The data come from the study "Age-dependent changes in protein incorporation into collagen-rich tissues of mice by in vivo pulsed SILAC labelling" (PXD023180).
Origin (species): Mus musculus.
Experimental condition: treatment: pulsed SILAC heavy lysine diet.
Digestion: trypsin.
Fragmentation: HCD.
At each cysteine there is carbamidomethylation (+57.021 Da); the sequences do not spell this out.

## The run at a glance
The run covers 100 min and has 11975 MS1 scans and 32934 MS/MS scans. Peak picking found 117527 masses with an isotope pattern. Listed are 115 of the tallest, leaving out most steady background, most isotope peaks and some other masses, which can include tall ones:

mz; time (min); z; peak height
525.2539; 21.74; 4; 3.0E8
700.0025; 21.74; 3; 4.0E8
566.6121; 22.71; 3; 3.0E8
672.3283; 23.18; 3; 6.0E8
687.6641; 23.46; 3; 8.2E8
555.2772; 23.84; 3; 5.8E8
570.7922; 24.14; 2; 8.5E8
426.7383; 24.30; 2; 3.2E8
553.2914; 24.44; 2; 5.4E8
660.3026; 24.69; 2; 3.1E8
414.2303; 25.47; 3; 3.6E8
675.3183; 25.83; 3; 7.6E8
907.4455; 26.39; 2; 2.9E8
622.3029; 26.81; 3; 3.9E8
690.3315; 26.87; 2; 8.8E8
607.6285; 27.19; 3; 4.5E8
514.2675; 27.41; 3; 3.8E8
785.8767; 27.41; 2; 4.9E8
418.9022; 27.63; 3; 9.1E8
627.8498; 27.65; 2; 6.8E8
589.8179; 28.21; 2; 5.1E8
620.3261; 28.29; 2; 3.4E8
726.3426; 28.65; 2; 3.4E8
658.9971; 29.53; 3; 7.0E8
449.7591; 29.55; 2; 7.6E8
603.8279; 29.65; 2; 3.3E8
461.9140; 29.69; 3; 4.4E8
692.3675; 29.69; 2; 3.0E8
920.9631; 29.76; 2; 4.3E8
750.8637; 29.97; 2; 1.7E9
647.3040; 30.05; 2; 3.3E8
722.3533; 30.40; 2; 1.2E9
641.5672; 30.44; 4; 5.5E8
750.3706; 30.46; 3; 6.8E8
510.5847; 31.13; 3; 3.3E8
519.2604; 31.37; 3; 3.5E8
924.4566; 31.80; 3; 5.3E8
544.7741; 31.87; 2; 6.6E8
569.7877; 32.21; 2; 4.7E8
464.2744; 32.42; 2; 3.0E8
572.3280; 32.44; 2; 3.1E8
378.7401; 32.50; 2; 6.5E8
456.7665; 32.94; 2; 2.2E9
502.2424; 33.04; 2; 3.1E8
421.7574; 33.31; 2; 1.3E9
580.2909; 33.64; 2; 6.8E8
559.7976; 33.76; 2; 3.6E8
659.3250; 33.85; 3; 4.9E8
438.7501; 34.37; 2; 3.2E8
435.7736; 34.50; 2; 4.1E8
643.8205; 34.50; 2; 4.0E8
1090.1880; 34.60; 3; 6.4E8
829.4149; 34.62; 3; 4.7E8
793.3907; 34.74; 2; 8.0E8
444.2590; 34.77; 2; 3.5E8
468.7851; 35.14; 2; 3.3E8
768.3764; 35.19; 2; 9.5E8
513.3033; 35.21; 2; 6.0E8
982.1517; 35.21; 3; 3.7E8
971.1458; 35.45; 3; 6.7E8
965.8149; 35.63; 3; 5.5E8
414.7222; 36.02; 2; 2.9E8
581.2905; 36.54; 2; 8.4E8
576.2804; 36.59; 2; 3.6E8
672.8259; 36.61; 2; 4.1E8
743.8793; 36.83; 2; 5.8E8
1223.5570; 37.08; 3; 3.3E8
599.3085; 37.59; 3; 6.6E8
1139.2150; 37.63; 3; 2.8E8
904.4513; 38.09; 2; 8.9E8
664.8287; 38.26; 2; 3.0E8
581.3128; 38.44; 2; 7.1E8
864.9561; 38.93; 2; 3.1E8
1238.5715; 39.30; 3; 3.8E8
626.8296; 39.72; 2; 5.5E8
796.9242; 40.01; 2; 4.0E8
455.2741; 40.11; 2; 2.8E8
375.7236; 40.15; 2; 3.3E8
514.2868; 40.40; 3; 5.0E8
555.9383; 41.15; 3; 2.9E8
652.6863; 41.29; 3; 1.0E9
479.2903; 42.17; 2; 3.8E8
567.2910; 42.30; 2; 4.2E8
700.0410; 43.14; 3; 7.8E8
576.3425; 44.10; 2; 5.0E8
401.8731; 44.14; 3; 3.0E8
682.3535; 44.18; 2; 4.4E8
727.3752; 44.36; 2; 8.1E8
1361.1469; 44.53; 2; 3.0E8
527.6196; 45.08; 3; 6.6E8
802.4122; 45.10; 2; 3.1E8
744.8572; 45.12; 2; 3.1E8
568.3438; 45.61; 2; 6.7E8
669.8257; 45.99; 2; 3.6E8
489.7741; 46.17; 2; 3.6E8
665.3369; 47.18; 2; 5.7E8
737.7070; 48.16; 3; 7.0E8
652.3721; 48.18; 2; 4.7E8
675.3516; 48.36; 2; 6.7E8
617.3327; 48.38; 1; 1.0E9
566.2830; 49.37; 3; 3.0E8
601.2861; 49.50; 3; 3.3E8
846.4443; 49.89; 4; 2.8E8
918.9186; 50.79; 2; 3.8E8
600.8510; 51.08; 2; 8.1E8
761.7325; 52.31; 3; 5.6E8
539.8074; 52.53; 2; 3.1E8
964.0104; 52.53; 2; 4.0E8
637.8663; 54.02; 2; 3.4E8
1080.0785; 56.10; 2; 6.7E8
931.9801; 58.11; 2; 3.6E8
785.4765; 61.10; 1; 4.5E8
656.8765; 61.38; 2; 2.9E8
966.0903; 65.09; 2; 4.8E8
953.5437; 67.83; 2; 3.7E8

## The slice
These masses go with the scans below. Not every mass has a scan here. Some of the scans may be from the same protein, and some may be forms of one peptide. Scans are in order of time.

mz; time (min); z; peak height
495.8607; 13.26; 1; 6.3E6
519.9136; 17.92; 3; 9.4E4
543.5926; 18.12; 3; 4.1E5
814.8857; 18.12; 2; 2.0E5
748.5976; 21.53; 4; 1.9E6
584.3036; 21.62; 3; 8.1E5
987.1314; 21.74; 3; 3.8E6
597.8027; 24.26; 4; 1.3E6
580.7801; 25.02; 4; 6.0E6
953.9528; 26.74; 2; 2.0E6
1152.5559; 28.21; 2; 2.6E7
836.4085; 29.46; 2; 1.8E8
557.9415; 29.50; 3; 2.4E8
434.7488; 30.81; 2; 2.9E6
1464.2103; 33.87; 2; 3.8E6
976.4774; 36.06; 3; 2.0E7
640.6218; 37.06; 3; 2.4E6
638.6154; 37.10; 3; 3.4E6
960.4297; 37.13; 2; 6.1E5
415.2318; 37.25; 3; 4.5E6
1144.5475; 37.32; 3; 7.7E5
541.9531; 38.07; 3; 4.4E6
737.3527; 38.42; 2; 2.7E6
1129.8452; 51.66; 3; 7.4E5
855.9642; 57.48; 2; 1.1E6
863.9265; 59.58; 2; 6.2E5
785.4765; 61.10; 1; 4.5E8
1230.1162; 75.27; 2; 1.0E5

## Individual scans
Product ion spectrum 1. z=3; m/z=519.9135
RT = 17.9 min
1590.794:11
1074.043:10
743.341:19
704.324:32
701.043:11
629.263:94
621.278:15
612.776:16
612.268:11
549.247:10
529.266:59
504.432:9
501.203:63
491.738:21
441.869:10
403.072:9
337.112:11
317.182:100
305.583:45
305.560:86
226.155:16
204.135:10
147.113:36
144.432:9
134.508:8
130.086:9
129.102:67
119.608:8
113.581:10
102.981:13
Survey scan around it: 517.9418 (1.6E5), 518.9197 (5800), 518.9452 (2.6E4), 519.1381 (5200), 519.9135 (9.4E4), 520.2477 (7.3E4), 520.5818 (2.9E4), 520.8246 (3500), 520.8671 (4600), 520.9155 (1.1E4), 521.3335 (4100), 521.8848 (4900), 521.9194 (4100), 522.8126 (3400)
Peptide call: GDRGDAGPKGADGSP[Oxidation]GK - 90%
Source protein: Collagen alpha-1(I) chain (Col1a1, P11087)
What each peak is:
* 129.102 = y1-H2O
* 130.086 = y1-NH3
* 147.113 = y1
* 204.135 = y2
* 226.155 = int PK
* 317.182 = y3
* 491.738 = b11²⁺
* 501.203 = b5
* 529.266 = y12²⁺
* 549.247 = b12²⁺
* 612.268 = b14-H2O²⁺
* 612.776 = b14-H2O²⁺+i
* 621.278 = b14²⁺
* 629.263 = b7
* 704.324 = y8

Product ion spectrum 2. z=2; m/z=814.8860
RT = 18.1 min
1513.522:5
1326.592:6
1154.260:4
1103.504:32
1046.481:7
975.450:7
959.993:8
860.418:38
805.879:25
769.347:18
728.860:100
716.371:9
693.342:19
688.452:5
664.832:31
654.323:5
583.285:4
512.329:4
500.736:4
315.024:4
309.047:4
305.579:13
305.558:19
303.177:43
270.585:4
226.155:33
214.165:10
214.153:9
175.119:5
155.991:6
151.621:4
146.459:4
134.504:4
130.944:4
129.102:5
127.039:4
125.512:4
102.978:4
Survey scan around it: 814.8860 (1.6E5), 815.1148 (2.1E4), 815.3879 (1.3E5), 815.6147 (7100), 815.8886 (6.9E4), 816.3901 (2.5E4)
Peptide call: GDAGPKGADGSP[Oxidation]GKDGAR - 70%; none of these - 30%
Source protein: Collagen alpha-1(I) chain (Col1a1, P11087), if the peptide is right
What each peak is:
* 175.119 = y1
* 226.155 = int PK
* 303.177 = y3
* 583.285 = b7
* 654.323 = b8
* 664.832 = y14²⁺
* 693.342 = y15²⁺
* 716.371 = y7
* 728.860 = y16²⁺
* 769.347 = b9
* 805.879 = parent-H2O²⁺
* 860.418 = y9
* 975.450 = y10
* 1046.481 = y11
* 1103.504 = y12
* 1326.592 = b15

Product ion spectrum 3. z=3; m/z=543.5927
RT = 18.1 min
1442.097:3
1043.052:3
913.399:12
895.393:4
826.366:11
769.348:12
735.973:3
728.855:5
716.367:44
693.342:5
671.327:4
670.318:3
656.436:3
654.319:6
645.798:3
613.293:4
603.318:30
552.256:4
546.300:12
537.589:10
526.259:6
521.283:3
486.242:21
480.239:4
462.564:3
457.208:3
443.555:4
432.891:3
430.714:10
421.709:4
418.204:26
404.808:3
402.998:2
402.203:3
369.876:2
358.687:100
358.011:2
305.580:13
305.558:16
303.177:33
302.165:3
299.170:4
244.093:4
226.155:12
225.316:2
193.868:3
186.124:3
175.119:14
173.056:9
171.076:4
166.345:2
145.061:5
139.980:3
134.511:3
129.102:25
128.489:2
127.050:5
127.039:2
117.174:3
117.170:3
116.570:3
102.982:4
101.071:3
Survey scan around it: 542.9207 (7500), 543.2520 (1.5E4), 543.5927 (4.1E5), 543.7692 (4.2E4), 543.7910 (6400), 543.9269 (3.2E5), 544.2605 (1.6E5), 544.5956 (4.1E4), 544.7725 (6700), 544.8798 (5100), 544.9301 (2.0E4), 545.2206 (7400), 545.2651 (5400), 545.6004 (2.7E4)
Peptide call: GDAGPKGADGSP[Oxidation]GKDGAR - 90%
Source protein: Collagen alpha-1(I) chain (Col1a1, P11087)
What each peak is:
* 145.061 = a2
* 171.076 = int P[Oxidation]G
* 173.056 = b2
* 175.119 = y1
* 186.124 = int KG
* 226.155 = int PK
* 244.093 = b3
* 299.170 = int P[Oxidation]GK
* 302.165 = y6²⁺
* 303.177 = y3
* 358.687 = y7²⁺
* 402.203 = y8²⁺
* 418.204 = y4
* 421.709 = y9-H2O²⁺
* 430.714 = y9²⁺
* 457.208 = b11²⁺
* 462.564 = y15³⁺
* 486.242 = y16³⁺
* 526.259 = b6
* 537.589 = parent-H2O³⁺
* 546.300 = y5
* 552.256 = y12²⁺
* 603.318 = y6
* 654.319 = b8
* 693.342 = y15²⁺
* 716.367 = y7
* 728.855 = y16²⁺
* 769.348 = b9
* 826.366 = b10
* 895.393 = b11-H2O
* 913.399 = b11

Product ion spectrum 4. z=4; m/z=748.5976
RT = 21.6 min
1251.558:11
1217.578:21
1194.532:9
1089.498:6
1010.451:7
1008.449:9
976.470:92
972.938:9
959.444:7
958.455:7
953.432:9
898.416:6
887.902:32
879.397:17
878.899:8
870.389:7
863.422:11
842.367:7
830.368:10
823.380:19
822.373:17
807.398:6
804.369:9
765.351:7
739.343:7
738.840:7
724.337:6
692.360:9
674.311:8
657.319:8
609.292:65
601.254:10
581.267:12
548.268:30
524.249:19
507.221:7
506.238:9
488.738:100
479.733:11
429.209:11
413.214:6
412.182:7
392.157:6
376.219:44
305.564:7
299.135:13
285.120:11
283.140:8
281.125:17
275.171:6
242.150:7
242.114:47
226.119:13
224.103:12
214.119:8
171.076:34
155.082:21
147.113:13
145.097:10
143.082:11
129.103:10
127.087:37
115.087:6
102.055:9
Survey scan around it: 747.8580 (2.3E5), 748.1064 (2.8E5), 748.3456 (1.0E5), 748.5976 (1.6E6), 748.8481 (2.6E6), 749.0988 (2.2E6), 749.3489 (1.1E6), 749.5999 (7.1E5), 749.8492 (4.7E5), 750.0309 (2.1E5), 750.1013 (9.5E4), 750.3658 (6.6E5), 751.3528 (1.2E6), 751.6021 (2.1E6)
Peptide call: no peptide assigned

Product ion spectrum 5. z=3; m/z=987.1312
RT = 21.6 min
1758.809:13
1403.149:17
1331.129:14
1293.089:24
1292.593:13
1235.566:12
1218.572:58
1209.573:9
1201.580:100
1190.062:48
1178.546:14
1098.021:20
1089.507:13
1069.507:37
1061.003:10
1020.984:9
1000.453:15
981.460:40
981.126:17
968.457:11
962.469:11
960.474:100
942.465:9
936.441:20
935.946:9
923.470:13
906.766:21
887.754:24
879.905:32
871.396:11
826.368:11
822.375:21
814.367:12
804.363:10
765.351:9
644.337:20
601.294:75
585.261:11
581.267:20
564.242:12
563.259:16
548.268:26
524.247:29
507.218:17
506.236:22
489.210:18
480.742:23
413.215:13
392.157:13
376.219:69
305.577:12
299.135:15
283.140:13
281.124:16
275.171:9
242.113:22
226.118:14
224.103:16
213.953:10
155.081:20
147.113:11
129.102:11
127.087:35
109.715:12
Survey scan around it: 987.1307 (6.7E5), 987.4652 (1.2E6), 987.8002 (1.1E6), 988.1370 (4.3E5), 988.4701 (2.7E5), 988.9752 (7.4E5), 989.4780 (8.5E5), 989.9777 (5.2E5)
Peptide call: GPSGPQGPSGPP[Oxidation]GPKGNSGEP[Oxidation]GAP[Oxidation]GNKGDTGAK - 70%; none of these - 30%
Source protein: Collagen alpha-1(I) chain (Col1a1, P11087), if the peptide is right
What each peak is:
* 127.087 = a2
* 129.102 = y1-H2O
* 147.113 = y1
* 155.081 = b2
* 224.103 = b3-H2O
* 226.118 = int PQ
* 242.113 = b3
* 275.171 = y3
* 281.124 = b4-H2O
* 283.140 = int GPQ
* 299.135 = b4
* 376.219 = y4
* 413.215 = int P[Oxidation]GNK
* 480.742 = y10²⁺
* 506.236 = b6-H2O
* 507.218 = b6-NH3
* 524.247 = b6
* 548.268 = y6
* 563.259 = b7-H2O
* 564.242 = b7-NH3
* 581.267 = b7
* 585.261 = int P[Oxidation]GNKGD
* 601.294 = y13²⁺
* 765.351 = b9
* 804.363 = b10-H2O
* 814.367 = y18-H2O²⁺
* 822.375 = b10
* 871.396 = b20-NH3²⁺
* 879.905 = b20²⁺
* 906.766 = y30³⁺
* 935.946 = y20²⁺
* 936.441 = y20²⁺+i
* 942.465 = y10-H2O
* 960.474 = y10
* 981.126 = parent-H2O³⁺
* 981.460 = parent-NH3³⁺
* 1000.453 = b23²⁺
* 1020.984 = y22²⁺
* 1061.003 = y23-NH3²⁺
* 1069.507 = y23²⁺
* 1098.021 = y24²⁺
* 1190.062 = y26²⁺
* 1201.580 = y13
* 1209.573 = y27-H2O²⁺
* 1218.572 = y27²⁺
* 1292.593 = b29²⁺
* 1293.089 = b29²⁺+i
* 1331.129 = y29²⁺
* 1403.149 = y31²⁺
* 1758.809 = b20

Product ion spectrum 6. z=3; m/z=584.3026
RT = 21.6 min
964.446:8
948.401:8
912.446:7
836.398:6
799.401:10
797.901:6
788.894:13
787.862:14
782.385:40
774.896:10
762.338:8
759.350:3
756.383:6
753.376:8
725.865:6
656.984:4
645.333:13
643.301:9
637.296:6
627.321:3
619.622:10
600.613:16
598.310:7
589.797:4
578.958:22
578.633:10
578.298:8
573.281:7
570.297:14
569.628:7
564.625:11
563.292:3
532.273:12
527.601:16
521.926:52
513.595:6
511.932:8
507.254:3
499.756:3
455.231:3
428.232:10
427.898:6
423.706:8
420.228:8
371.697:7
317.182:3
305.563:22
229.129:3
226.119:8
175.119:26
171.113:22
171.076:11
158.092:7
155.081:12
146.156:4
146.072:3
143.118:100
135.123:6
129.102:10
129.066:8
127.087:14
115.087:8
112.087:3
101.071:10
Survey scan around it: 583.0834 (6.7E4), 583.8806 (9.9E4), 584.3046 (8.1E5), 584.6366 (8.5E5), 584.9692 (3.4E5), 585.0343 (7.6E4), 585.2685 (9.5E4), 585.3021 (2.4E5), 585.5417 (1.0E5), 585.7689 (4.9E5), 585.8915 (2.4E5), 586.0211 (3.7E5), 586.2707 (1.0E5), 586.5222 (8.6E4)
Peptide call: GLP[Oxidation]GERGRP[Oxidation]GPP[Oxidation]GTAGAR - 35%; none of these - 65%
Source protein: Collagen alpha-1(I) chain (Col1a1, P11087), if the peptide is right
What each peak is:
* 101.071 = int AG-CO
* 112.087 = imm R-NH3
* 127.087 = int GP-CO
* 129.066 = int AG
* 143.118 = a2
* 155.081 = int GP
* 158.092 = y1-NH3
* 171.076 = int P[Oxidation]G
* 171.113 = b2
* 175.119 = y1
* 229.129 = y2-NH3
* 371.697 = y8²⁺
* 420.228 = b8²⁺
* 527.601 = y16³⁺
* 563.292 = y12²⁺
* 578.298 = parent-H2O³⁺
* 578.633 = parent-NH3³⁺
* 627.321 = y7-H2O
* 645.333 = y7
* 725.865 = y15-NH3²⁺
* 753.376 = b16²⁺
* 782.385 = y9-NH3
* 788.894 = b17²⁺
* 799.401 = y9
* 912.446 = y10

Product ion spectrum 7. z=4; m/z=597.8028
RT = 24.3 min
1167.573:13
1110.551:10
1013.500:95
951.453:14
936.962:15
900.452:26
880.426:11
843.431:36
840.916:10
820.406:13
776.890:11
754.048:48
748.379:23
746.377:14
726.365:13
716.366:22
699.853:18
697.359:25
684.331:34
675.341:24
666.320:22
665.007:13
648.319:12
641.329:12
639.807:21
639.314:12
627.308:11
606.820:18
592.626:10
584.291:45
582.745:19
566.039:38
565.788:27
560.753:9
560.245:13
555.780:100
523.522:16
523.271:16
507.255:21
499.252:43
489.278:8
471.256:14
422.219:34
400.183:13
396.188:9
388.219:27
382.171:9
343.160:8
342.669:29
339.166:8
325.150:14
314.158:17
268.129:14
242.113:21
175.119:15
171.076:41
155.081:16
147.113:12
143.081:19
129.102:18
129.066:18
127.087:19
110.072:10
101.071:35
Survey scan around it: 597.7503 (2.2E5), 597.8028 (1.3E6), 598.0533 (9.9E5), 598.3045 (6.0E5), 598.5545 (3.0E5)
Peptide call: GAP[Oxidation]GPAGPKGSPGEAGRP[Oxidation]GEAGLP[Oxidation]GAK - 35%; none of these - 65%
Source protein: Collagen alpha-1(I) chain (Col1a1, P11087), if the peptide is right
What each peak is:
* 101.071 = a2
* 129.066 = b2
* 129.102 = y1-H2O
* 147.113 = y1
* 242.113 = b3
* 268.129 = int P[Oxidation]GP
* 339.166 = int AP[Oxidation]GP
* 388.219 = y4
* 396.188 = b5
* 499.252 = y16³⁺
* 565.788 = y25⁴⁺
* 566.039 = y25⁴⁺+i
* 606.820 = y13²⁺
* 641.329 = y21³⁺
* 665.007 = y22³⁺
* 697.359 = y23³⁺
* 699.853 = y15²⁺
* 716.366 = y24³⁺
* 748.379 = y16²⁺
* 754.048 = y25³⁺
* 820.406 = y18²⁺
* 880.426 = b20²⁺

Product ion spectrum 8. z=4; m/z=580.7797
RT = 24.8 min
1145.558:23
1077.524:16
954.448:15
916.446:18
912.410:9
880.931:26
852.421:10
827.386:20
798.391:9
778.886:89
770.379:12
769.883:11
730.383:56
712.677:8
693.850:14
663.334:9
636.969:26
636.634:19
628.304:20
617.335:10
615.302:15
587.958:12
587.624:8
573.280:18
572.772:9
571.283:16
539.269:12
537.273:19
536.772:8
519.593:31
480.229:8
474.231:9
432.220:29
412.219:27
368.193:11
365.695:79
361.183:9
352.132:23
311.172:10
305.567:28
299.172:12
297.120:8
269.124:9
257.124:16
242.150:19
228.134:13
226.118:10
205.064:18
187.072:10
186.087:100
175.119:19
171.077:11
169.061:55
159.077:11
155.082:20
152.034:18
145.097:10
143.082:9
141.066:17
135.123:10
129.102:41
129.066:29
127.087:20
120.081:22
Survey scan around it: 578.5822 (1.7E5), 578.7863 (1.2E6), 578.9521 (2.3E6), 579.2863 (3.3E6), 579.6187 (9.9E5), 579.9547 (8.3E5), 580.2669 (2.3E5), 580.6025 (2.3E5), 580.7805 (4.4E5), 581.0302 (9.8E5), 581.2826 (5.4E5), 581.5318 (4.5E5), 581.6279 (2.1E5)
Peptide call: GQAGVM[Oxidation]GFP[Oxidation]GP[Oxidation]KGTAGEP[Oxidation]GKAGER - 75%; none of these - 25%
Source protein: Collagen alpha-1(I) chain (Col1a1, P11087), if the peptide is right
What each peak is:
* 120.081 = imm F
* 129.066 = int AG
* 141.066 = int GT-H2O
* 143.082 = int P[Oxidation]G-CO
* 159.077 = int GT
* 169.061 = b2-NH3
* 171.077 = int P[Oxidation]G
* 175.119 = y1
* 186.087 = b2
* 187.072 = int GE
* 205.064 = int M[Oxidation]G
* 228.134 = int AGV
* 242.150 = int P[Oxidation]K
* 257.124 = b3
* 297.120 = b4-NH3
* 299.172 = int GP[Oxidation]K
* 352.132 = int M[Oxidation]GF
* 361.183 = y3
* 365.695 = y7²⁺
* 412.219 = int P[Oxidation]GP[Oxidation]K
* 432.220 = y4
* 519.593 = y16³⁺
* 573.280 = y12²⁺
* 587.624 = y18³⁺
* 587.958 = y18³⁺+i
* 617.335 = y6
* 636.634 = y19³⁺
* 636.969 = y19³⁺+i
* 693.850 = y14²⁺
* 730.383 = y7
* 769.883 = y16-H2O²⁺
* 770.379 = y16-NH3²⁺
* 778.886 = y16²⁺
* 852.421 = y17²⁺
* 880.931 = y18²⁺
* 916.446 = y9
* 954.448 = y19²⁺
* 1145.558 = y12

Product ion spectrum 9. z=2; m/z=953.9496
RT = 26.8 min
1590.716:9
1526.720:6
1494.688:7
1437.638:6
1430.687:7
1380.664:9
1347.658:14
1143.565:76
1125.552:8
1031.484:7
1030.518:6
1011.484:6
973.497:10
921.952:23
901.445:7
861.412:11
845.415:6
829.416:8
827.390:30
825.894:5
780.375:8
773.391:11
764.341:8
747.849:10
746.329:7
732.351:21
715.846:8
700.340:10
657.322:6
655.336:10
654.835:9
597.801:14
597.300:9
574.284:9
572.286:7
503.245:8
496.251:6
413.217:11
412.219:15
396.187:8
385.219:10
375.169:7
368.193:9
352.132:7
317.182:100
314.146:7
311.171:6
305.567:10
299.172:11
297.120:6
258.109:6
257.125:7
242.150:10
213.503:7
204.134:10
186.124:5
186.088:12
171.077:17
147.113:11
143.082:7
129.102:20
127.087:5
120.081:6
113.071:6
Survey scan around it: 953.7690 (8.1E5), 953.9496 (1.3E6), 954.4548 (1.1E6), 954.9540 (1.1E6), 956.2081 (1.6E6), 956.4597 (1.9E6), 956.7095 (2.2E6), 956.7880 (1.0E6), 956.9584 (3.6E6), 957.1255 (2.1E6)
Peptide call: GQAGVM[Oxidation]GFP[Oxidation]GP[Oxidation]KGTAGEP[Oxidation]GK - 75%; none of these - 25%
Source protein: Collagen alpha-1(I) chain (Col1a1, P11087), if the peptide is right
What each peak is:
* 120.081 = imm F
* 129.102 = y1-H2O
* 143.082 = int P[Oxidation]G-CO
* 147.113 = y1
* 171.077 = int P[Oxidation]G
* 186.088 = b2
* 186.124 = y2-H2O
* 204.134 = y2
* 242.150 = int P[Oxidation]K
* 257.125 = b3
* 258.109 = int AGE
* 297.120 = b4-NH3
* 299.172 = y3-H2O
* 314.146 = b4
* 317.182 = y3
* 352.132 = int M[Oxidation]GF
* 375.169 = int AGVM[Oxidation]
* 385.219 = a5
* 396.187 = b5-NH3
* 412.219 = int P[Oxidation]GP[Oxidation]K
* 413.217 = b5
* 496.251 = b6-CH4SO
* 503.245 = y5
* 572.286 = y12²⁺
* 574.284 = y6
* 657.322 = y7-H2O
* 700.340 = b8-CH4SO
* 715.846 = y15-CH4SO²⁺
* 732.351 = y8
* 746.329 = b8-H2O
* 747.849 = y15²⁺
* 764.341 = b8
* 825.894 = y17²⁺
* 829.416 = y18-CH4SO²⁺
* 861.412 = y18²⁺
* 921.952 = parent-CH4SO²⁺
* 973.497 = y10
* 1030.518 = y11
* 1125.552 = y12-H2O
* 1143.565 = y12
* 1347.658 = y14
* 1430.687 = y15-CH4SO
* 1494.688 = y15
* 1526.720 = b17-CH4SO
* 1590.716 = b17

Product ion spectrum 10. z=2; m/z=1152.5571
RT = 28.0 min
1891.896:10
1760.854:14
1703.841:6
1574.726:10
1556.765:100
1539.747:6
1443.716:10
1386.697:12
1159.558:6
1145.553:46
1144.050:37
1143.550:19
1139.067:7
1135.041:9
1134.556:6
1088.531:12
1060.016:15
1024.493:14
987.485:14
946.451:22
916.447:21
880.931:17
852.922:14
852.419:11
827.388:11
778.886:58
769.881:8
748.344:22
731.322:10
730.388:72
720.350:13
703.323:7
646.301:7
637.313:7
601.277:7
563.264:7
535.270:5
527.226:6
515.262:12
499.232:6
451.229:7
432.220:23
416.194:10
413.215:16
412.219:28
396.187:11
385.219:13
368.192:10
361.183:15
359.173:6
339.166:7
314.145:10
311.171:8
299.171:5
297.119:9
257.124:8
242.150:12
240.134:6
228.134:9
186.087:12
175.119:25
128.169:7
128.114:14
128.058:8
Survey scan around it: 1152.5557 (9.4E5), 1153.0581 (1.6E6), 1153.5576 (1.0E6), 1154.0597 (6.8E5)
Peptide call: GQAGVMGFP[Oxidation]GP[Oxidation]KGTAGEP[Oxidation]GKAGER - 75%; none of these - 25%
Source protein: Collagen alpha-1(I) chain (Col1a1, P11087), if the peptide is right
What each peak is:
* 175.119 = y1
* 186.087 = b2
* 228.134 = int AGV
* 242.150 = int P[Oxidation]K
* 257.124 = b3
* 297.119 = b4-NH3
* 299.171 = int GP[Oxidation]K
* 314.145 = b4
* 359.173 = int AGVM
* 361.183 = y3
* 385.219 = a5
* 396.187 = b5-NH3
* 412.219 = int P[Oxidation]GP[Oxidation]K
* 413.215 = b5
* 432.220 = y4
* 527.226 = b6-NH3
* 601.277 = b7
* 720.350 = a8
* 730.388 = y7
* 731.322 = b8-NH3
* 748.344 = b8
* 769.881 = y16-H2O²⁺
* 778.886 = y16²⁺
* 852.419 = y17²⁺
* 852.922 = y17²⁺+i
* 880.931 = y18²⁺
* 916.447 = y9
* 946.451 = y19²⁺
* 987.485 = y10
* 1024.493 = y21²⁺
* 1060.016 = y22²⁺
* 1088.531 = y11
* 1143.550 = parent-H2O²⁺
* 1144.050 = parent-NH3²⁺
* 1145.553 = y12
* 1159.558 = b12
* 1386.697 = y14
* 1443.716 = y15
* 1539.747 = y16-NH3
* 1556.765 = y16
* 1574.726 = b17
* 1703.841 = y17
* 1760.854 = y18
* 1891.896 = y19

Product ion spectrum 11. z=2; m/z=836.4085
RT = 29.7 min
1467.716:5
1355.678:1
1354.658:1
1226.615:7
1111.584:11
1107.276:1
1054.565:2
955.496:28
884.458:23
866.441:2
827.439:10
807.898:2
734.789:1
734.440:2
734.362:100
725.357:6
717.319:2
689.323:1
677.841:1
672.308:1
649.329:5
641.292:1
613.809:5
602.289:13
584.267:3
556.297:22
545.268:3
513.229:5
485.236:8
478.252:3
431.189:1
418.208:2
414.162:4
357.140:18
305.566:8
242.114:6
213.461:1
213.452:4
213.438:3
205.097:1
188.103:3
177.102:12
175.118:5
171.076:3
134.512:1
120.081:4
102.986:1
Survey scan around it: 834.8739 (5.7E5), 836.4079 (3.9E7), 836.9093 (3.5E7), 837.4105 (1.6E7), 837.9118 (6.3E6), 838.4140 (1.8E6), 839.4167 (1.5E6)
Peptide call: GFP[Oxidation]GADGVAGPKGPSGER - 90%
Source protein: Collagen alpha-1(I) chain (Col1a1, P11087)
What each peak is:
* 120.081 = imm F
* 171.076 = int P[Oxidation]G
* 175.118 = y1
* 177.102 = a2
* 205.097 = b2
* 242.114 = int P[Oxidation]GA
* 357.140 = int P[Oxidation]GAD
* 414.162 = int P[Oxidation]GADG
* 431.189 = y4-NH3
* 478.252 = y10²⁺
* 513.229 = int P[Oxidation]GADGV
* 545.268 = y5
* 556.297 = y12²⁺
* 602.289 = y6
* 613.809 = y13²⁺
* 649.329 = y14²⁺
* 677.841 = y15²⁺
* 689.323 = a8
* 717.319 = b8
* 725.357 = y16-H2O²⁺
* 734.362 = y16²⁺
* 807.898 = y17²⁺
* 827.439 = y8
* 866.441 = y9-H2O
* 884.458 = y9
* 955.496 = y10
* 1054.565 = y11
* 1111.584 = y12
* 1226.615 = y13
* 1467.716 = y16

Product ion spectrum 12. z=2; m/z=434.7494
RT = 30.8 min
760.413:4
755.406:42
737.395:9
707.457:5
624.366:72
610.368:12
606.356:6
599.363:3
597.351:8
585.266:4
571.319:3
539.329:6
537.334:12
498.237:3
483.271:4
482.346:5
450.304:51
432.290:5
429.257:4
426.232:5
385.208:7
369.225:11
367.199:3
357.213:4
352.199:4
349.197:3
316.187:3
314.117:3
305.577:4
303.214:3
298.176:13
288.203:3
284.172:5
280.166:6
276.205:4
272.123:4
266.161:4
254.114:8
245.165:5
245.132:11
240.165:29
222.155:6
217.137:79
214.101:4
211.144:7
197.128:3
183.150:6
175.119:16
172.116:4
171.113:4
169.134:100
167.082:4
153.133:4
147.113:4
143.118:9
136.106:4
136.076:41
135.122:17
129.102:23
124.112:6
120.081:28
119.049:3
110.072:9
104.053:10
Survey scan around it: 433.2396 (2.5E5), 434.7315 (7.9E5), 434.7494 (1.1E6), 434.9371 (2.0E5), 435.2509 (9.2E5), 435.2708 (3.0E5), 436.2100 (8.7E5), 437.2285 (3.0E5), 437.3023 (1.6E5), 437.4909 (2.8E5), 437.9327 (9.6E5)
Peptide call: IMSSPLSK[Label:13C(6)] - 99%
Source protein: Large ribosomal subunit protein uL24 (Rpl26, P61255)
What each peak is:
* 104.053 = imm M
* 135.122 = y1-H2O
* 136.106 = y1-NH3
* 153.133 = y1
* 183.150 = int PL-CO
* 211.144 = int PL
* 217.137 = a2
* 222.155 = y2-H2O
* 240.165 = y2
* 245.132 = b2
* 254.114 = int SSP-H2O
* 272.123 = int SSP
* 280.166 = int SPL-H2O
* 298.176 = int SPL
* 385.208 = int SSPL
* 426.232 = parent-NH3²⁺
* 432.290 = y4-H2O
* 450.304 = y4
* 498.237 = b5-H2O
* 537.334 = y5
* 606.356 = y6-H2O
* 624.366 = y6
* 737.395 = y7-H2O
* 755.406 = y7

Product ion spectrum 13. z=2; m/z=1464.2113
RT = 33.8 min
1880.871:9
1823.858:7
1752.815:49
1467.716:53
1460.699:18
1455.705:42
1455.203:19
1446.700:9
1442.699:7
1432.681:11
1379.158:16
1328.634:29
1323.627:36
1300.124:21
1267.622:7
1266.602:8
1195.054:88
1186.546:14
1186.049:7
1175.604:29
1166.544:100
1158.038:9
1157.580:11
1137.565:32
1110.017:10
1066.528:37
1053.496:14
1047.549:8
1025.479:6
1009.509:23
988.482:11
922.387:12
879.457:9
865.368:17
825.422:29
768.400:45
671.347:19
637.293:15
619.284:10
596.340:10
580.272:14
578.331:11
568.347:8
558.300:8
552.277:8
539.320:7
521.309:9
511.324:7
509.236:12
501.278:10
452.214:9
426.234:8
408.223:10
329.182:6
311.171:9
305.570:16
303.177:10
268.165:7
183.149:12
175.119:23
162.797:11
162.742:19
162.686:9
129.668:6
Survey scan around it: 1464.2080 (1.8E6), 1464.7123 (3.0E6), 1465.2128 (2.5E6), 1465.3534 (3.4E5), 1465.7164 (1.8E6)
Peptide call: unknown

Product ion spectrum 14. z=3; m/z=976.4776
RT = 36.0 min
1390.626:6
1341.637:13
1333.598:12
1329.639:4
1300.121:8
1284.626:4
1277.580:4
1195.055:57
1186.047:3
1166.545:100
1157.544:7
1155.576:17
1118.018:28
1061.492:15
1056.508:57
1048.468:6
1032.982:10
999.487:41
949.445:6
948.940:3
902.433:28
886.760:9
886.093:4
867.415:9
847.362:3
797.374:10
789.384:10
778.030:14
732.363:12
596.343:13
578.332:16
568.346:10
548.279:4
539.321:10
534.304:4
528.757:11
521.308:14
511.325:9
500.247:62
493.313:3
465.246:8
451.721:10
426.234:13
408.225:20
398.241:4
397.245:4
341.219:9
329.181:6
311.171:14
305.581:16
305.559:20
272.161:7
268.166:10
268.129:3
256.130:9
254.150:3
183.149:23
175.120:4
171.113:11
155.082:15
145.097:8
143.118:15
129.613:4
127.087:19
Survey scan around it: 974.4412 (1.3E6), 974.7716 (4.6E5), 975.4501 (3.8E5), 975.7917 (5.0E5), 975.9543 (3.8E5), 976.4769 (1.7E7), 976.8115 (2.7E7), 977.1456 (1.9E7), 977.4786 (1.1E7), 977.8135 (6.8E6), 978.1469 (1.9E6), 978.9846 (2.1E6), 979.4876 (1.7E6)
Peptide call: GLTGPIGPP[Oxidation]GPAGAP[Oxidation]GDKGEAGP[Oxidation]SGPP[Oxidation]GP[Oxidation]TGAR - 10%; GLTGPIGPP[Oxidation]GPAGAP[Oxidation]GDKGEAGPSGP[Oxidation]P[Oxidation]GP[Oxidation]TGAR - 10%; GLTGPIGPP[Oxidation]GPAGAP[Oxidation]GDKGEAGP[Oxidation]SGP[Oxidation]P[Oxidation]GPTGAR - 10%; none of these - 70%
Localization is not certain.
Source protein: Collagen alpha-1(I) chain (Col1a1, P11087), if the peptide is right
What each peak is, taking the likeliest candidate:
* 127.087 = int GP-CO
* 143.118 = a2
* 155.082 = int GP
* 171.113 = b2
* 175.120 = y1
* 254.150 = b3-H2O
* 256.130 = int TGP
* 268.129 = int GPP[Oxidation]
* 268.166 = int GPI
* 272.161 = b3
* 311.171 = b4-H2O
* 329.181 = b4
* 398.241 = a5
* 408.225 = b5-H2O
* 426.234 = b5
* 500.247 = y5-NH3
* 511.325 = a6
* 521.308 = b6-H2O
* 539.321 = b6
* 568.346 = a7
* 578.332 = b7-H2O
* 596.343 = b7
* 886.093 = y30³⁺
* 948.940 = y21²⁺
* 949.445 = y21²⁺+i
* 1032.982 = y23²⁺
* 1061.492 = y24²⁺
* 1118.018 = y25²⁺
* 1157.544 = y26-H2O²⁺
* 1166.545 = y26²⁺
* 1186.047 = y27-H2O²⁺
* 1195.055 = y27²⁺
* 1300.121 = y29²⁺
* 1341.637 = b31²⁺

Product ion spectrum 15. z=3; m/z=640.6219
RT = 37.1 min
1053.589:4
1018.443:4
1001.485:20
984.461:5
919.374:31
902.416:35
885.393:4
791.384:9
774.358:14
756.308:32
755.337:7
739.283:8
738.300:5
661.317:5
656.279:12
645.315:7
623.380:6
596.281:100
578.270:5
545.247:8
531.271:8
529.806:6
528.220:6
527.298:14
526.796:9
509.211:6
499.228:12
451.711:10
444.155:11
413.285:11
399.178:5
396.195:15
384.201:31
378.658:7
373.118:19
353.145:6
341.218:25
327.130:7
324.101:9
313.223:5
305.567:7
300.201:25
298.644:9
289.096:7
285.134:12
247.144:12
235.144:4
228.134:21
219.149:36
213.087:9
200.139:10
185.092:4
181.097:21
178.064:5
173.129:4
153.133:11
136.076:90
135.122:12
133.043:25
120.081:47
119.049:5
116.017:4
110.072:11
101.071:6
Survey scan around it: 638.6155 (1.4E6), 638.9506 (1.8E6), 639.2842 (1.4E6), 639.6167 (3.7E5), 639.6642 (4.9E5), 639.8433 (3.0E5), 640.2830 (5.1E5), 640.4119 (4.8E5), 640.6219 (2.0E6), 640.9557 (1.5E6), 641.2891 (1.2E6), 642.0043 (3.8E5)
Peptide call: FVFHNEQVYCPDCAK[Label:13C(6)] - 99%
Source protein: Four and a half LIM domains protein 1 (Fhl1, P97447)
What each peak is:
* 101.071 = imm Q
* 110.072 = imm H
* 120.081 = imm F
* 133.043 = imm C(cam)
* 135.122 = y1-H2O
* 136.076 = imm Y
* 153.133 = y1
* 185.092 = int PD-CO
* 200.139 = int QV-CO
* 213.087 = int PD
* 219.149 = a2
* 228.134 = int QV
* 247.144 = b2
* 285.134 = int FH
* 298.644 = y5²⁺
* 324.101 = int YC
* 373.118 = int CPD
* 378.658 = y6²⁺
* 384.201 = y3
* 399.178 = int FHN
* 444.155 = int PDCA
* 451.711 = b7²⁺
* 499.228 = y4
* 509.211 = int HNEQ
* 528.220 = int FHNE
* 531.271 = b4
* 578.270 = y5-H2O
* 596.281 = y5
* 645.315 = b5
* 738.300 = y6-H2O
* 739.283 = y6-NH3
* 756.308 = y6
* 774.358 = b6
* 885.393 = b7-NH3
* 902.416 = b7
* 919.374 = y7
* 984.461 = b8-NH3
* 1001.485 = b8
* 1018.443 = y8

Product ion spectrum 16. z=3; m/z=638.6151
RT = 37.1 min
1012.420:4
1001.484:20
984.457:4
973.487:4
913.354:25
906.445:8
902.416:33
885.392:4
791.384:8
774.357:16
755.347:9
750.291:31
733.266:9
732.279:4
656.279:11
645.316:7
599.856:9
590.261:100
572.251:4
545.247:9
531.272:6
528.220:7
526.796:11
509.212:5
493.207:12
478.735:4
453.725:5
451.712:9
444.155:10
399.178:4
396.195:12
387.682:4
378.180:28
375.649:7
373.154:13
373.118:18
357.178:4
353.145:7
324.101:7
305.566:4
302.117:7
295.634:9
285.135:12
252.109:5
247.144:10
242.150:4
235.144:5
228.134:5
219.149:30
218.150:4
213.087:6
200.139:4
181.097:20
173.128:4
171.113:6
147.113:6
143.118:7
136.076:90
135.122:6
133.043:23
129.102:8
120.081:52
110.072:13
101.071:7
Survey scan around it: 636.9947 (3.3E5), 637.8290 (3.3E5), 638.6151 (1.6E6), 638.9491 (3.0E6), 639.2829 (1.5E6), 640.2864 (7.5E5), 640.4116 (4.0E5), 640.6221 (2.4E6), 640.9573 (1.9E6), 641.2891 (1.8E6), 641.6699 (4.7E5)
Relative to scan 15, this peptide measures about 6.02 Da lighter. The peaks in common include that scan's b2, b4, b5, b6, b7, b7²⁺ and b8. Shifted by that mass, divided by the ion's charge: scan 15's y1 to 147.113, y3 to 378.180, y4 to 493.207, y5 to 590.261, y5²⁺ to 295.634.
Peptide call: FVFHNEQVYCPDCAK - 99%
Source protein: Four and a half LIM domains protein 1 (Fhl1, P97447)
What each peak is:
* 101.071 = imm Q
* 110.072 = imm H
* 120.081 = imm F
* 129.102 = y1-H2O
* 133.043 = imm C(cam)
* 136.076 = imm Y
* 147.113 = y1
* 200.139 = y2-H2O
* 213.087 = int PD
* 218.150 = y2
* 219.149 = a2
* 228.134 = int QV
* 247.144 = b2
* 252.109 = int HN
* 285.135 = int FH
* 295.634 = y5²⁺
* 324.101 = int YC
* 357.178 = int EQV
* 373.118 = int CPD
* 375.649 = y6²⁺
* 378.180 = y3
* 387.682 = b6²⁺
* 399.178 = int FHN
* 444.155 = int PDCA
* 451.712 = b7²⁺
* 493.207 = y4
* 509.212 = int HNEQ
* 528.220 = int FHNE
* 531.272 = b4
* 572.251 = y5-H2O
* 590.261 = y5
* 645.316 = b5
* 732.279 = y6-H2O
* 733.266 = y6-NH3
* 750.291 = y6
* 774.357 = b6
* 885.392 = b7-NH3
* 902.416 = b7
* 913.354 = y7
* 973.487 = a8
* 984.457 = b8-NH3
* 1001.484 = b8
* 1012.420 = y8

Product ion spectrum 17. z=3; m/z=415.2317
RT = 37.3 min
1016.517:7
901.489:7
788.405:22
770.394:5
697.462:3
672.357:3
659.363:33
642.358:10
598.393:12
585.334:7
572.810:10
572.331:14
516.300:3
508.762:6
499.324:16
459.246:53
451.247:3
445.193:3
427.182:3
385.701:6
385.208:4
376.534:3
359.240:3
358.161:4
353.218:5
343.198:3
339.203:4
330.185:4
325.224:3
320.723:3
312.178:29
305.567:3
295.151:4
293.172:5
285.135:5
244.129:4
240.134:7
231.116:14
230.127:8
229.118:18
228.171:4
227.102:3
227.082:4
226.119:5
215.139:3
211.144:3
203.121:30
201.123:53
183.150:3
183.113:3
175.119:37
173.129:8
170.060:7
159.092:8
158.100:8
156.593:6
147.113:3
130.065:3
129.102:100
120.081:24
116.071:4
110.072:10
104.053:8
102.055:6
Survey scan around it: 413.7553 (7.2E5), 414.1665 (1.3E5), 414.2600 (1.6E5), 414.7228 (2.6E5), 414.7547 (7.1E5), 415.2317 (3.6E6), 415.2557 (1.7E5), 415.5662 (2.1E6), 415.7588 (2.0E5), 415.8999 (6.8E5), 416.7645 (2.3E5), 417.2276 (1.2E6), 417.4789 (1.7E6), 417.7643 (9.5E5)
Peptide call: VKDLESLFHR - 99%
Source protein: Lamin-B2 (Lmnb2, P21619)
What each peak is:
* 102.055 = imm E
* 110.072 = imm H
* 120.081 = imm F
* 156.593 = y2²⁺
* 173.129 = int SL-CO
* 175.119 = y1
* 183.113 = int SL-H2O
* 201.123 = int SL
* 211.144 = b2-NH3
* 228.171 = b2
* 229.118 = int DL
* 230.127 = y3²⁺
* 244.129 = int KD
* 285.135 = int FH
* 295.151 = y2-NH3
* 312.178 = y2
* 330.185 = y5²⁺
* 343.198 = b3
* 358.161 = int DLE
* 385.701 = y6-H2O²⁺
* 445.193 = int DLES
* 451.247 = y7²⁺
* 459.246 = y3
* 508.762 = y8²⁺
* 572.331 = y4
* 572.810 = y9²⁺
* 659.363 = y5
* 672.357 = b6
* 770.394 = y6-H2O
* 788.405 = y6
* 901.489 = y7
* 1016.517 = y8

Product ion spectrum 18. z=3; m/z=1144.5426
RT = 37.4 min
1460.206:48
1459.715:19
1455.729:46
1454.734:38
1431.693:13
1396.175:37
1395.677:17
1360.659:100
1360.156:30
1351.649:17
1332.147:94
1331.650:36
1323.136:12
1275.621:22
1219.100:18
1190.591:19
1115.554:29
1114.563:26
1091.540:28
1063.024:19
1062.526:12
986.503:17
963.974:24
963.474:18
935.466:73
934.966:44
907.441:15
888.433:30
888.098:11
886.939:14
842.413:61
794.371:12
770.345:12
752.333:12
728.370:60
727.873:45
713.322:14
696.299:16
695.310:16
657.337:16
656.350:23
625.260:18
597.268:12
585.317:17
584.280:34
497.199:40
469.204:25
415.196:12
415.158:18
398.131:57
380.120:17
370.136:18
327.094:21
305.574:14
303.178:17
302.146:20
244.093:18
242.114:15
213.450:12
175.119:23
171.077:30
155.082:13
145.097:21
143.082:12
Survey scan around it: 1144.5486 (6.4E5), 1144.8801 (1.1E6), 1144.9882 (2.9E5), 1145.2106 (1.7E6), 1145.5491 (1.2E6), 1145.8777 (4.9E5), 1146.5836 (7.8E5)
Peptide call: no peptide assigned

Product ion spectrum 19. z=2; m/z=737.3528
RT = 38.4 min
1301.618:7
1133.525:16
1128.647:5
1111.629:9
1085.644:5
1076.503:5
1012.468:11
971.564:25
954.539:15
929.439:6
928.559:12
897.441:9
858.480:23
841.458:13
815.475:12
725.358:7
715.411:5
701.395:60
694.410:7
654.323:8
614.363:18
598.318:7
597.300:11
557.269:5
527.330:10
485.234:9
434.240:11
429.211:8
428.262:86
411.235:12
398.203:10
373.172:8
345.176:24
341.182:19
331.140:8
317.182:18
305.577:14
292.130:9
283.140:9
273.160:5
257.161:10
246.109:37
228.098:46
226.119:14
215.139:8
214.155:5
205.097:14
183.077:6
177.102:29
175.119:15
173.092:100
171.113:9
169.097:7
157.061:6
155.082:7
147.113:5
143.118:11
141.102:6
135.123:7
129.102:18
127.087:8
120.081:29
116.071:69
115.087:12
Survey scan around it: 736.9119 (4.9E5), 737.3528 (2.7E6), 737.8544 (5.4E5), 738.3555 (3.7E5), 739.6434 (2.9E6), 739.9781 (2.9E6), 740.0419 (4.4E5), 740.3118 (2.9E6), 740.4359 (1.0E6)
Peptide call: GFSGLDGAKGDAGPAGP - 99%
Source protein: Collagen alpha-1(I) chain (Col1a1, P11087)
What each peak is:
* 116.071 = y1
* 120.081 = imm F
* 155.082 = y2-H2O
* 173.092 = y2
* 177.102 = a2
* 205.097 = b2
* 226.119 = y3-H2O
* 257.161 = int GAK
* 283.140 = int GPAG
* 292.130 = b3
* 331.140 = b4-H2O
* 341.182 = y4
* 373.172 = int SGLD
* 398.203 = y5
* 897.441 = y11
* 1012.468 = y12
* 1076.503 = b12
* 1133.525 = b13
* 1301.618 = b15

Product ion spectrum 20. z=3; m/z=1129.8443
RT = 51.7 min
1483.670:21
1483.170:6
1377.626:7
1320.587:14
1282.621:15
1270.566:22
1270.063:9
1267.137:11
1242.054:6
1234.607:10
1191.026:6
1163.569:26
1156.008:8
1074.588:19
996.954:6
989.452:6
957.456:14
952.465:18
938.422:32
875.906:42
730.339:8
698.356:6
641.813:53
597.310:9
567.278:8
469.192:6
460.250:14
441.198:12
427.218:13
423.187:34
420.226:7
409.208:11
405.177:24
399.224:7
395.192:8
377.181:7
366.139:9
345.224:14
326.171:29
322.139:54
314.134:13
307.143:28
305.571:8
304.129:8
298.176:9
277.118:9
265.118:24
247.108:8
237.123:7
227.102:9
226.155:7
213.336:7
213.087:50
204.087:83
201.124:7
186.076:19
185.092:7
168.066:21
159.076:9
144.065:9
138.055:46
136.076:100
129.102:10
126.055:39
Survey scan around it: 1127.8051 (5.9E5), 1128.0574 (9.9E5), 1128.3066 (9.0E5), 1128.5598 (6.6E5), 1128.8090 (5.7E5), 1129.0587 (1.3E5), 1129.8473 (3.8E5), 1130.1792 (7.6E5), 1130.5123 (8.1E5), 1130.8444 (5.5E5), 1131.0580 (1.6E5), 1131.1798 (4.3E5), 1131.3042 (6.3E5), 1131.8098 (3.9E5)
Peptide call: none found

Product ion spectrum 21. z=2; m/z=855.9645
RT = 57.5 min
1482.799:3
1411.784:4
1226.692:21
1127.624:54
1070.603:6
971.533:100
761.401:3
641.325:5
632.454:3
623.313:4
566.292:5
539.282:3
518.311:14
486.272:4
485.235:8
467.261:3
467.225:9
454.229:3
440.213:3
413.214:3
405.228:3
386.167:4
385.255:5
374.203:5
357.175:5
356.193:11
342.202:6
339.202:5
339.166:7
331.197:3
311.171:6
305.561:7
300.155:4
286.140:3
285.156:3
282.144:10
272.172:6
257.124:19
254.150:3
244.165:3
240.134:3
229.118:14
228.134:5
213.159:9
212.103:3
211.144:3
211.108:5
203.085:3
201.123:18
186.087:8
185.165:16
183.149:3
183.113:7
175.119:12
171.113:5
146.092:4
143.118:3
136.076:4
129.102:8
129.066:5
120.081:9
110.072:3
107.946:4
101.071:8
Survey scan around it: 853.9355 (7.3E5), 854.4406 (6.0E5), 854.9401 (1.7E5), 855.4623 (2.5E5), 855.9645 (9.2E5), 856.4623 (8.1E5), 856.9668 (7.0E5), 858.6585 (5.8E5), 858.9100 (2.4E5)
Peptide call: EVAGQVGVPLQDLMVR - 99%
Source protein: Aspartyl aminopeptidase (Dnpep, Q9Z2W0)
What each peak is:
* 101.071 = imm Q
* 129.066 = int AG
* 143.118 = int VA-CO
* 171.113 = int VA
* 175.119 = y1
* 183.149 = int PL-CO
* 186.087 = int GQ
* 201.123 = a2
* 211.108 = b2-H2O
* 211.144 = int PL
* 228.134 = int QV
* 229.118 = b2
* 254.150 = int GVP
* 257.124 = int AGQ
* 282.144 = b3-H2O
* 285.156 = int GQV
* 300.155 = b3
* 339.166 = b4-H2O
* 339.202 = int PLQ
* 356.193 = int VAGQ
* 357.175 = b4
* 405.228 = y3
* 454.229 = int PLQD
* 467.225 = b5-H2O
* 485.235 = b5
* 486.272 = y8²⁺
* 518.311 = y4
* 566.292 = b6-H2O
* 623.313 = b7-H2O
* 641.325 = b7
* 761.401 = y6
* 971.533 = y8
* 1070.603 = y9
* 1127.624 = y10
* 1226.692 = y11
* 1411.784 = y13
* 1482.799 = y14

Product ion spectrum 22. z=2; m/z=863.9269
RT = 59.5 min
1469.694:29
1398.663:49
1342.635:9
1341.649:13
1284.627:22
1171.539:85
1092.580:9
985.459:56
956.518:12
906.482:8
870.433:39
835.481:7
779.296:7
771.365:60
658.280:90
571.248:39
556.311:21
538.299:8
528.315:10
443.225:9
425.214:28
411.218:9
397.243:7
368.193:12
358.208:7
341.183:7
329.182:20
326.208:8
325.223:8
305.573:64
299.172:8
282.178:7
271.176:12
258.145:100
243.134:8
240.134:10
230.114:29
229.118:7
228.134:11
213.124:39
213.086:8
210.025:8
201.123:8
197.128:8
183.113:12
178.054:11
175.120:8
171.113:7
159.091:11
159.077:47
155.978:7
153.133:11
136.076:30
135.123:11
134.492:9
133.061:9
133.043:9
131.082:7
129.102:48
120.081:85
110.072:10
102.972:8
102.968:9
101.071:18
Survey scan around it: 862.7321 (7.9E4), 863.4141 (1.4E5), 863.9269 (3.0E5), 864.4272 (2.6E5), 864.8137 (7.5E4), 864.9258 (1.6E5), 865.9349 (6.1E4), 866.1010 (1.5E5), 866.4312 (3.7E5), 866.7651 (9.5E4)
Peptide call: TGVAGGLWDVLSCEEK[Label:13C(6)] - 99%
Source protein: Macrophage mannose receptor 1 (Mrc1, Q61830)
What each peak is:
* 131.082 = a2
* 133.043 = imm C(cam)
* 135.123 = y1-H2O
* 153.133 = y1
* 159.077 = b2
* 159.091 = imm W
* 171.113 = int VA
* 183.113 = int LS-H2O
* 201.123 = int LS
* 228.134 = int GVA
* 240.134 = b3-H2O
* 258.145 = b3
* 282.178 = y2
* 299.172 = int AGGL
* 329.182 = b4
* 368.193 = b5-H2O
* 411.218 = y3
* 425.214 = b6-H2O
* 443.225 = b6
* 528.315 = a7
* 538.299 = b7-H2O
* 556.311 = b7
* 571.248 = y4
* 658.280 = y5
* 771.365 = y6
* 870.433 = y7
* 985.459 = y8
* 1171.539 = y9
* 1284.627 = y10
* 1341.649 = y11
* 1398.663 = y12
* 1469.694 = y13

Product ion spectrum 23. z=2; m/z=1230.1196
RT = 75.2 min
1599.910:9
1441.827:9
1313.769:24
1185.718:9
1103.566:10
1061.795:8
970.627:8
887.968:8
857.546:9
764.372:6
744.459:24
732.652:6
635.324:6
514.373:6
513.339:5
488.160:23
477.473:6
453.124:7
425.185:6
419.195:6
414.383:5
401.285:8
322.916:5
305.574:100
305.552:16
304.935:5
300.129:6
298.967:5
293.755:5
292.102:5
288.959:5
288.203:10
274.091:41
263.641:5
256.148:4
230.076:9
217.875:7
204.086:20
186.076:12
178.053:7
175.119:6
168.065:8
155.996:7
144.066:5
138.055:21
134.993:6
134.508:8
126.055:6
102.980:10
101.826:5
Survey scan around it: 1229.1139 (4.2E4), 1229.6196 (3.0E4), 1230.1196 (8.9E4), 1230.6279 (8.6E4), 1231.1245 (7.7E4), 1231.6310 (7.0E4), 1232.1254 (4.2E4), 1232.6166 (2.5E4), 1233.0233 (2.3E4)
Peptide call: DNEEVGSESAQGAQSLLTELILR - 99%
Source protein: Aspartyl aminopeptidase (Dnpep, Q9Z2W0)
What each peak is:
* 175.119 = y1
* 230.076 = b2
* 288.203 = y2
* 401.285 = y3
* 488.160 = b4
* 514.373 = y4
* 744.459 = y6
* 857.546 = y7
* 970.627 = y8
* 1185.718 = y10
* 1313.769 = y12
* 1441.827 = y13
* 1599.910 = y15

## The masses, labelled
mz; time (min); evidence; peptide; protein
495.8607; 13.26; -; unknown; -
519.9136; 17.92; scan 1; GDRGDAGPKGADGSP[Oxidation]GK; Col1a1
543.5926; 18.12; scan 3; GDAGPKGADGSP[Oxidation]GKDGAR; Col1a1
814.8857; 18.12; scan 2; GDAGPKGADGSP[Oxidation]GKDGAR (uncertain); Col1a1, if the peptide is right
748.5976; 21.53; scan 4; unknown; -
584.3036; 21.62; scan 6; GLP[Oxidation]GERGRP[Oxidation]GPP[Oxidation]GTAGAR (only a guess); Col1a1, if the peptide is right
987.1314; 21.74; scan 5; GPSGPQGPSGPP[Oxidation]GPKGNSGEP[Oxidation]GAP[Oxidation]GNKGDTGAK (uncertain); Col1a1, if the peptide is right
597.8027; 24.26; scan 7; GAP[Oxidation]GPAGPKGSPGEAGRP[Oxidation]GEAGLP[Oxidation]GAK (only a guess); Col1a1, if the peptide is right
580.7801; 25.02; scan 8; GQAGVM[Oxidation]GFP[Oxidation]GP[Oxidation]KGTAGEP[Oxidation]GKAGER (uncertain); Col1a1, if the peptide is right
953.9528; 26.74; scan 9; GQAGVM[Oxidation]GFP[Oxidation]GP[Oxidation]KGTAGEP[Oxidation]GK (uncertain); Col1a1, if the peptide is right
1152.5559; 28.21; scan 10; GQAGVMGFP[Oxidation]GP[Oxidation]KGTAGEP[Oxidation]GKAGER (uncertain); Col1a1, if the peptide is right
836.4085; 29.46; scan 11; GFP[Oxidation]GADGVAGPKGPSGER; Col1a1
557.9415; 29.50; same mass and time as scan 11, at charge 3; GFP[Oxidation]GADGVAGPKGPSGER; Col1a1
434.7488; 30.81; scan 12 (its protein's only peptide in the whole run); IMSSPLSK[Label:13C(6)]; Rpl26 (rests on one peptide)
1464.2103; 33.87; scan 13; unknown; -
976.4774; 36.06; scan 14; GLTGPIGPP[Oxidation]GPAGAP[Oxidation]GDKGEAGP[Oxidation]SGPP[Oxidation]GP[Oxidation]TGAR (only a guess); Col1a1, if the peptide is right
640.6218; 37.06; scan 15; FVFHNEQVYCPDCAK[Label:13C(6)]; Fhl1
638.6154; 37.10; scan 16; FVFHNEQVYCPDCAK; Fhl1
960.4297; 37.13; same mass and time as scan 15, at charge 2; FVFHNEQVYCPDCAK[Label:13C(6)]; Fhl1
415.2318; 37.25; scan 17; VKDLESLFHR; Lmnb2
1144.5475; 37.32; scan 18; unknown; -
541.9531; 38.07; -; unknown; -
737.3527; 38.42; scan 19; GFSGLDGAKGDAGPAGP; Col1a1
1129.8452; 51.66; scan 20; unknown; -
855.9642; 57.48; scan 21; EVAGQVGVPLQDLMVR; Dnpep
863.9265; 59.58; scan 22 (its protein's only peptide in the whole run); TGVAGGLWDVLSCEEK[Label:13C(6)]; Mrc1 (rests on one peptide)
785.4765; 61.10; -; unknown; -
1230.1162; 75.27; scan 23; DNEEVGSESAQGAQSLLTELILR; Dnpep

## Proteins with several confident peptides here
- Scans 1, 3, 11 and 19: 4 peptides of Collagen alpha-1(I) chain (Col1a1, P11087). These scans cover residues 258-274, 483-500 and 732-752 of its 1453 residues. Scans 2, 5, 6, 7, 8, 9, 10 and 14 may belong here too.
- Scans 21 and 23: 2 peptides of Aspartyl aminopeptidase (Dnpep, Q9Z2W0). These scans cover residues 297-319 and 391-406 of its 473 residues.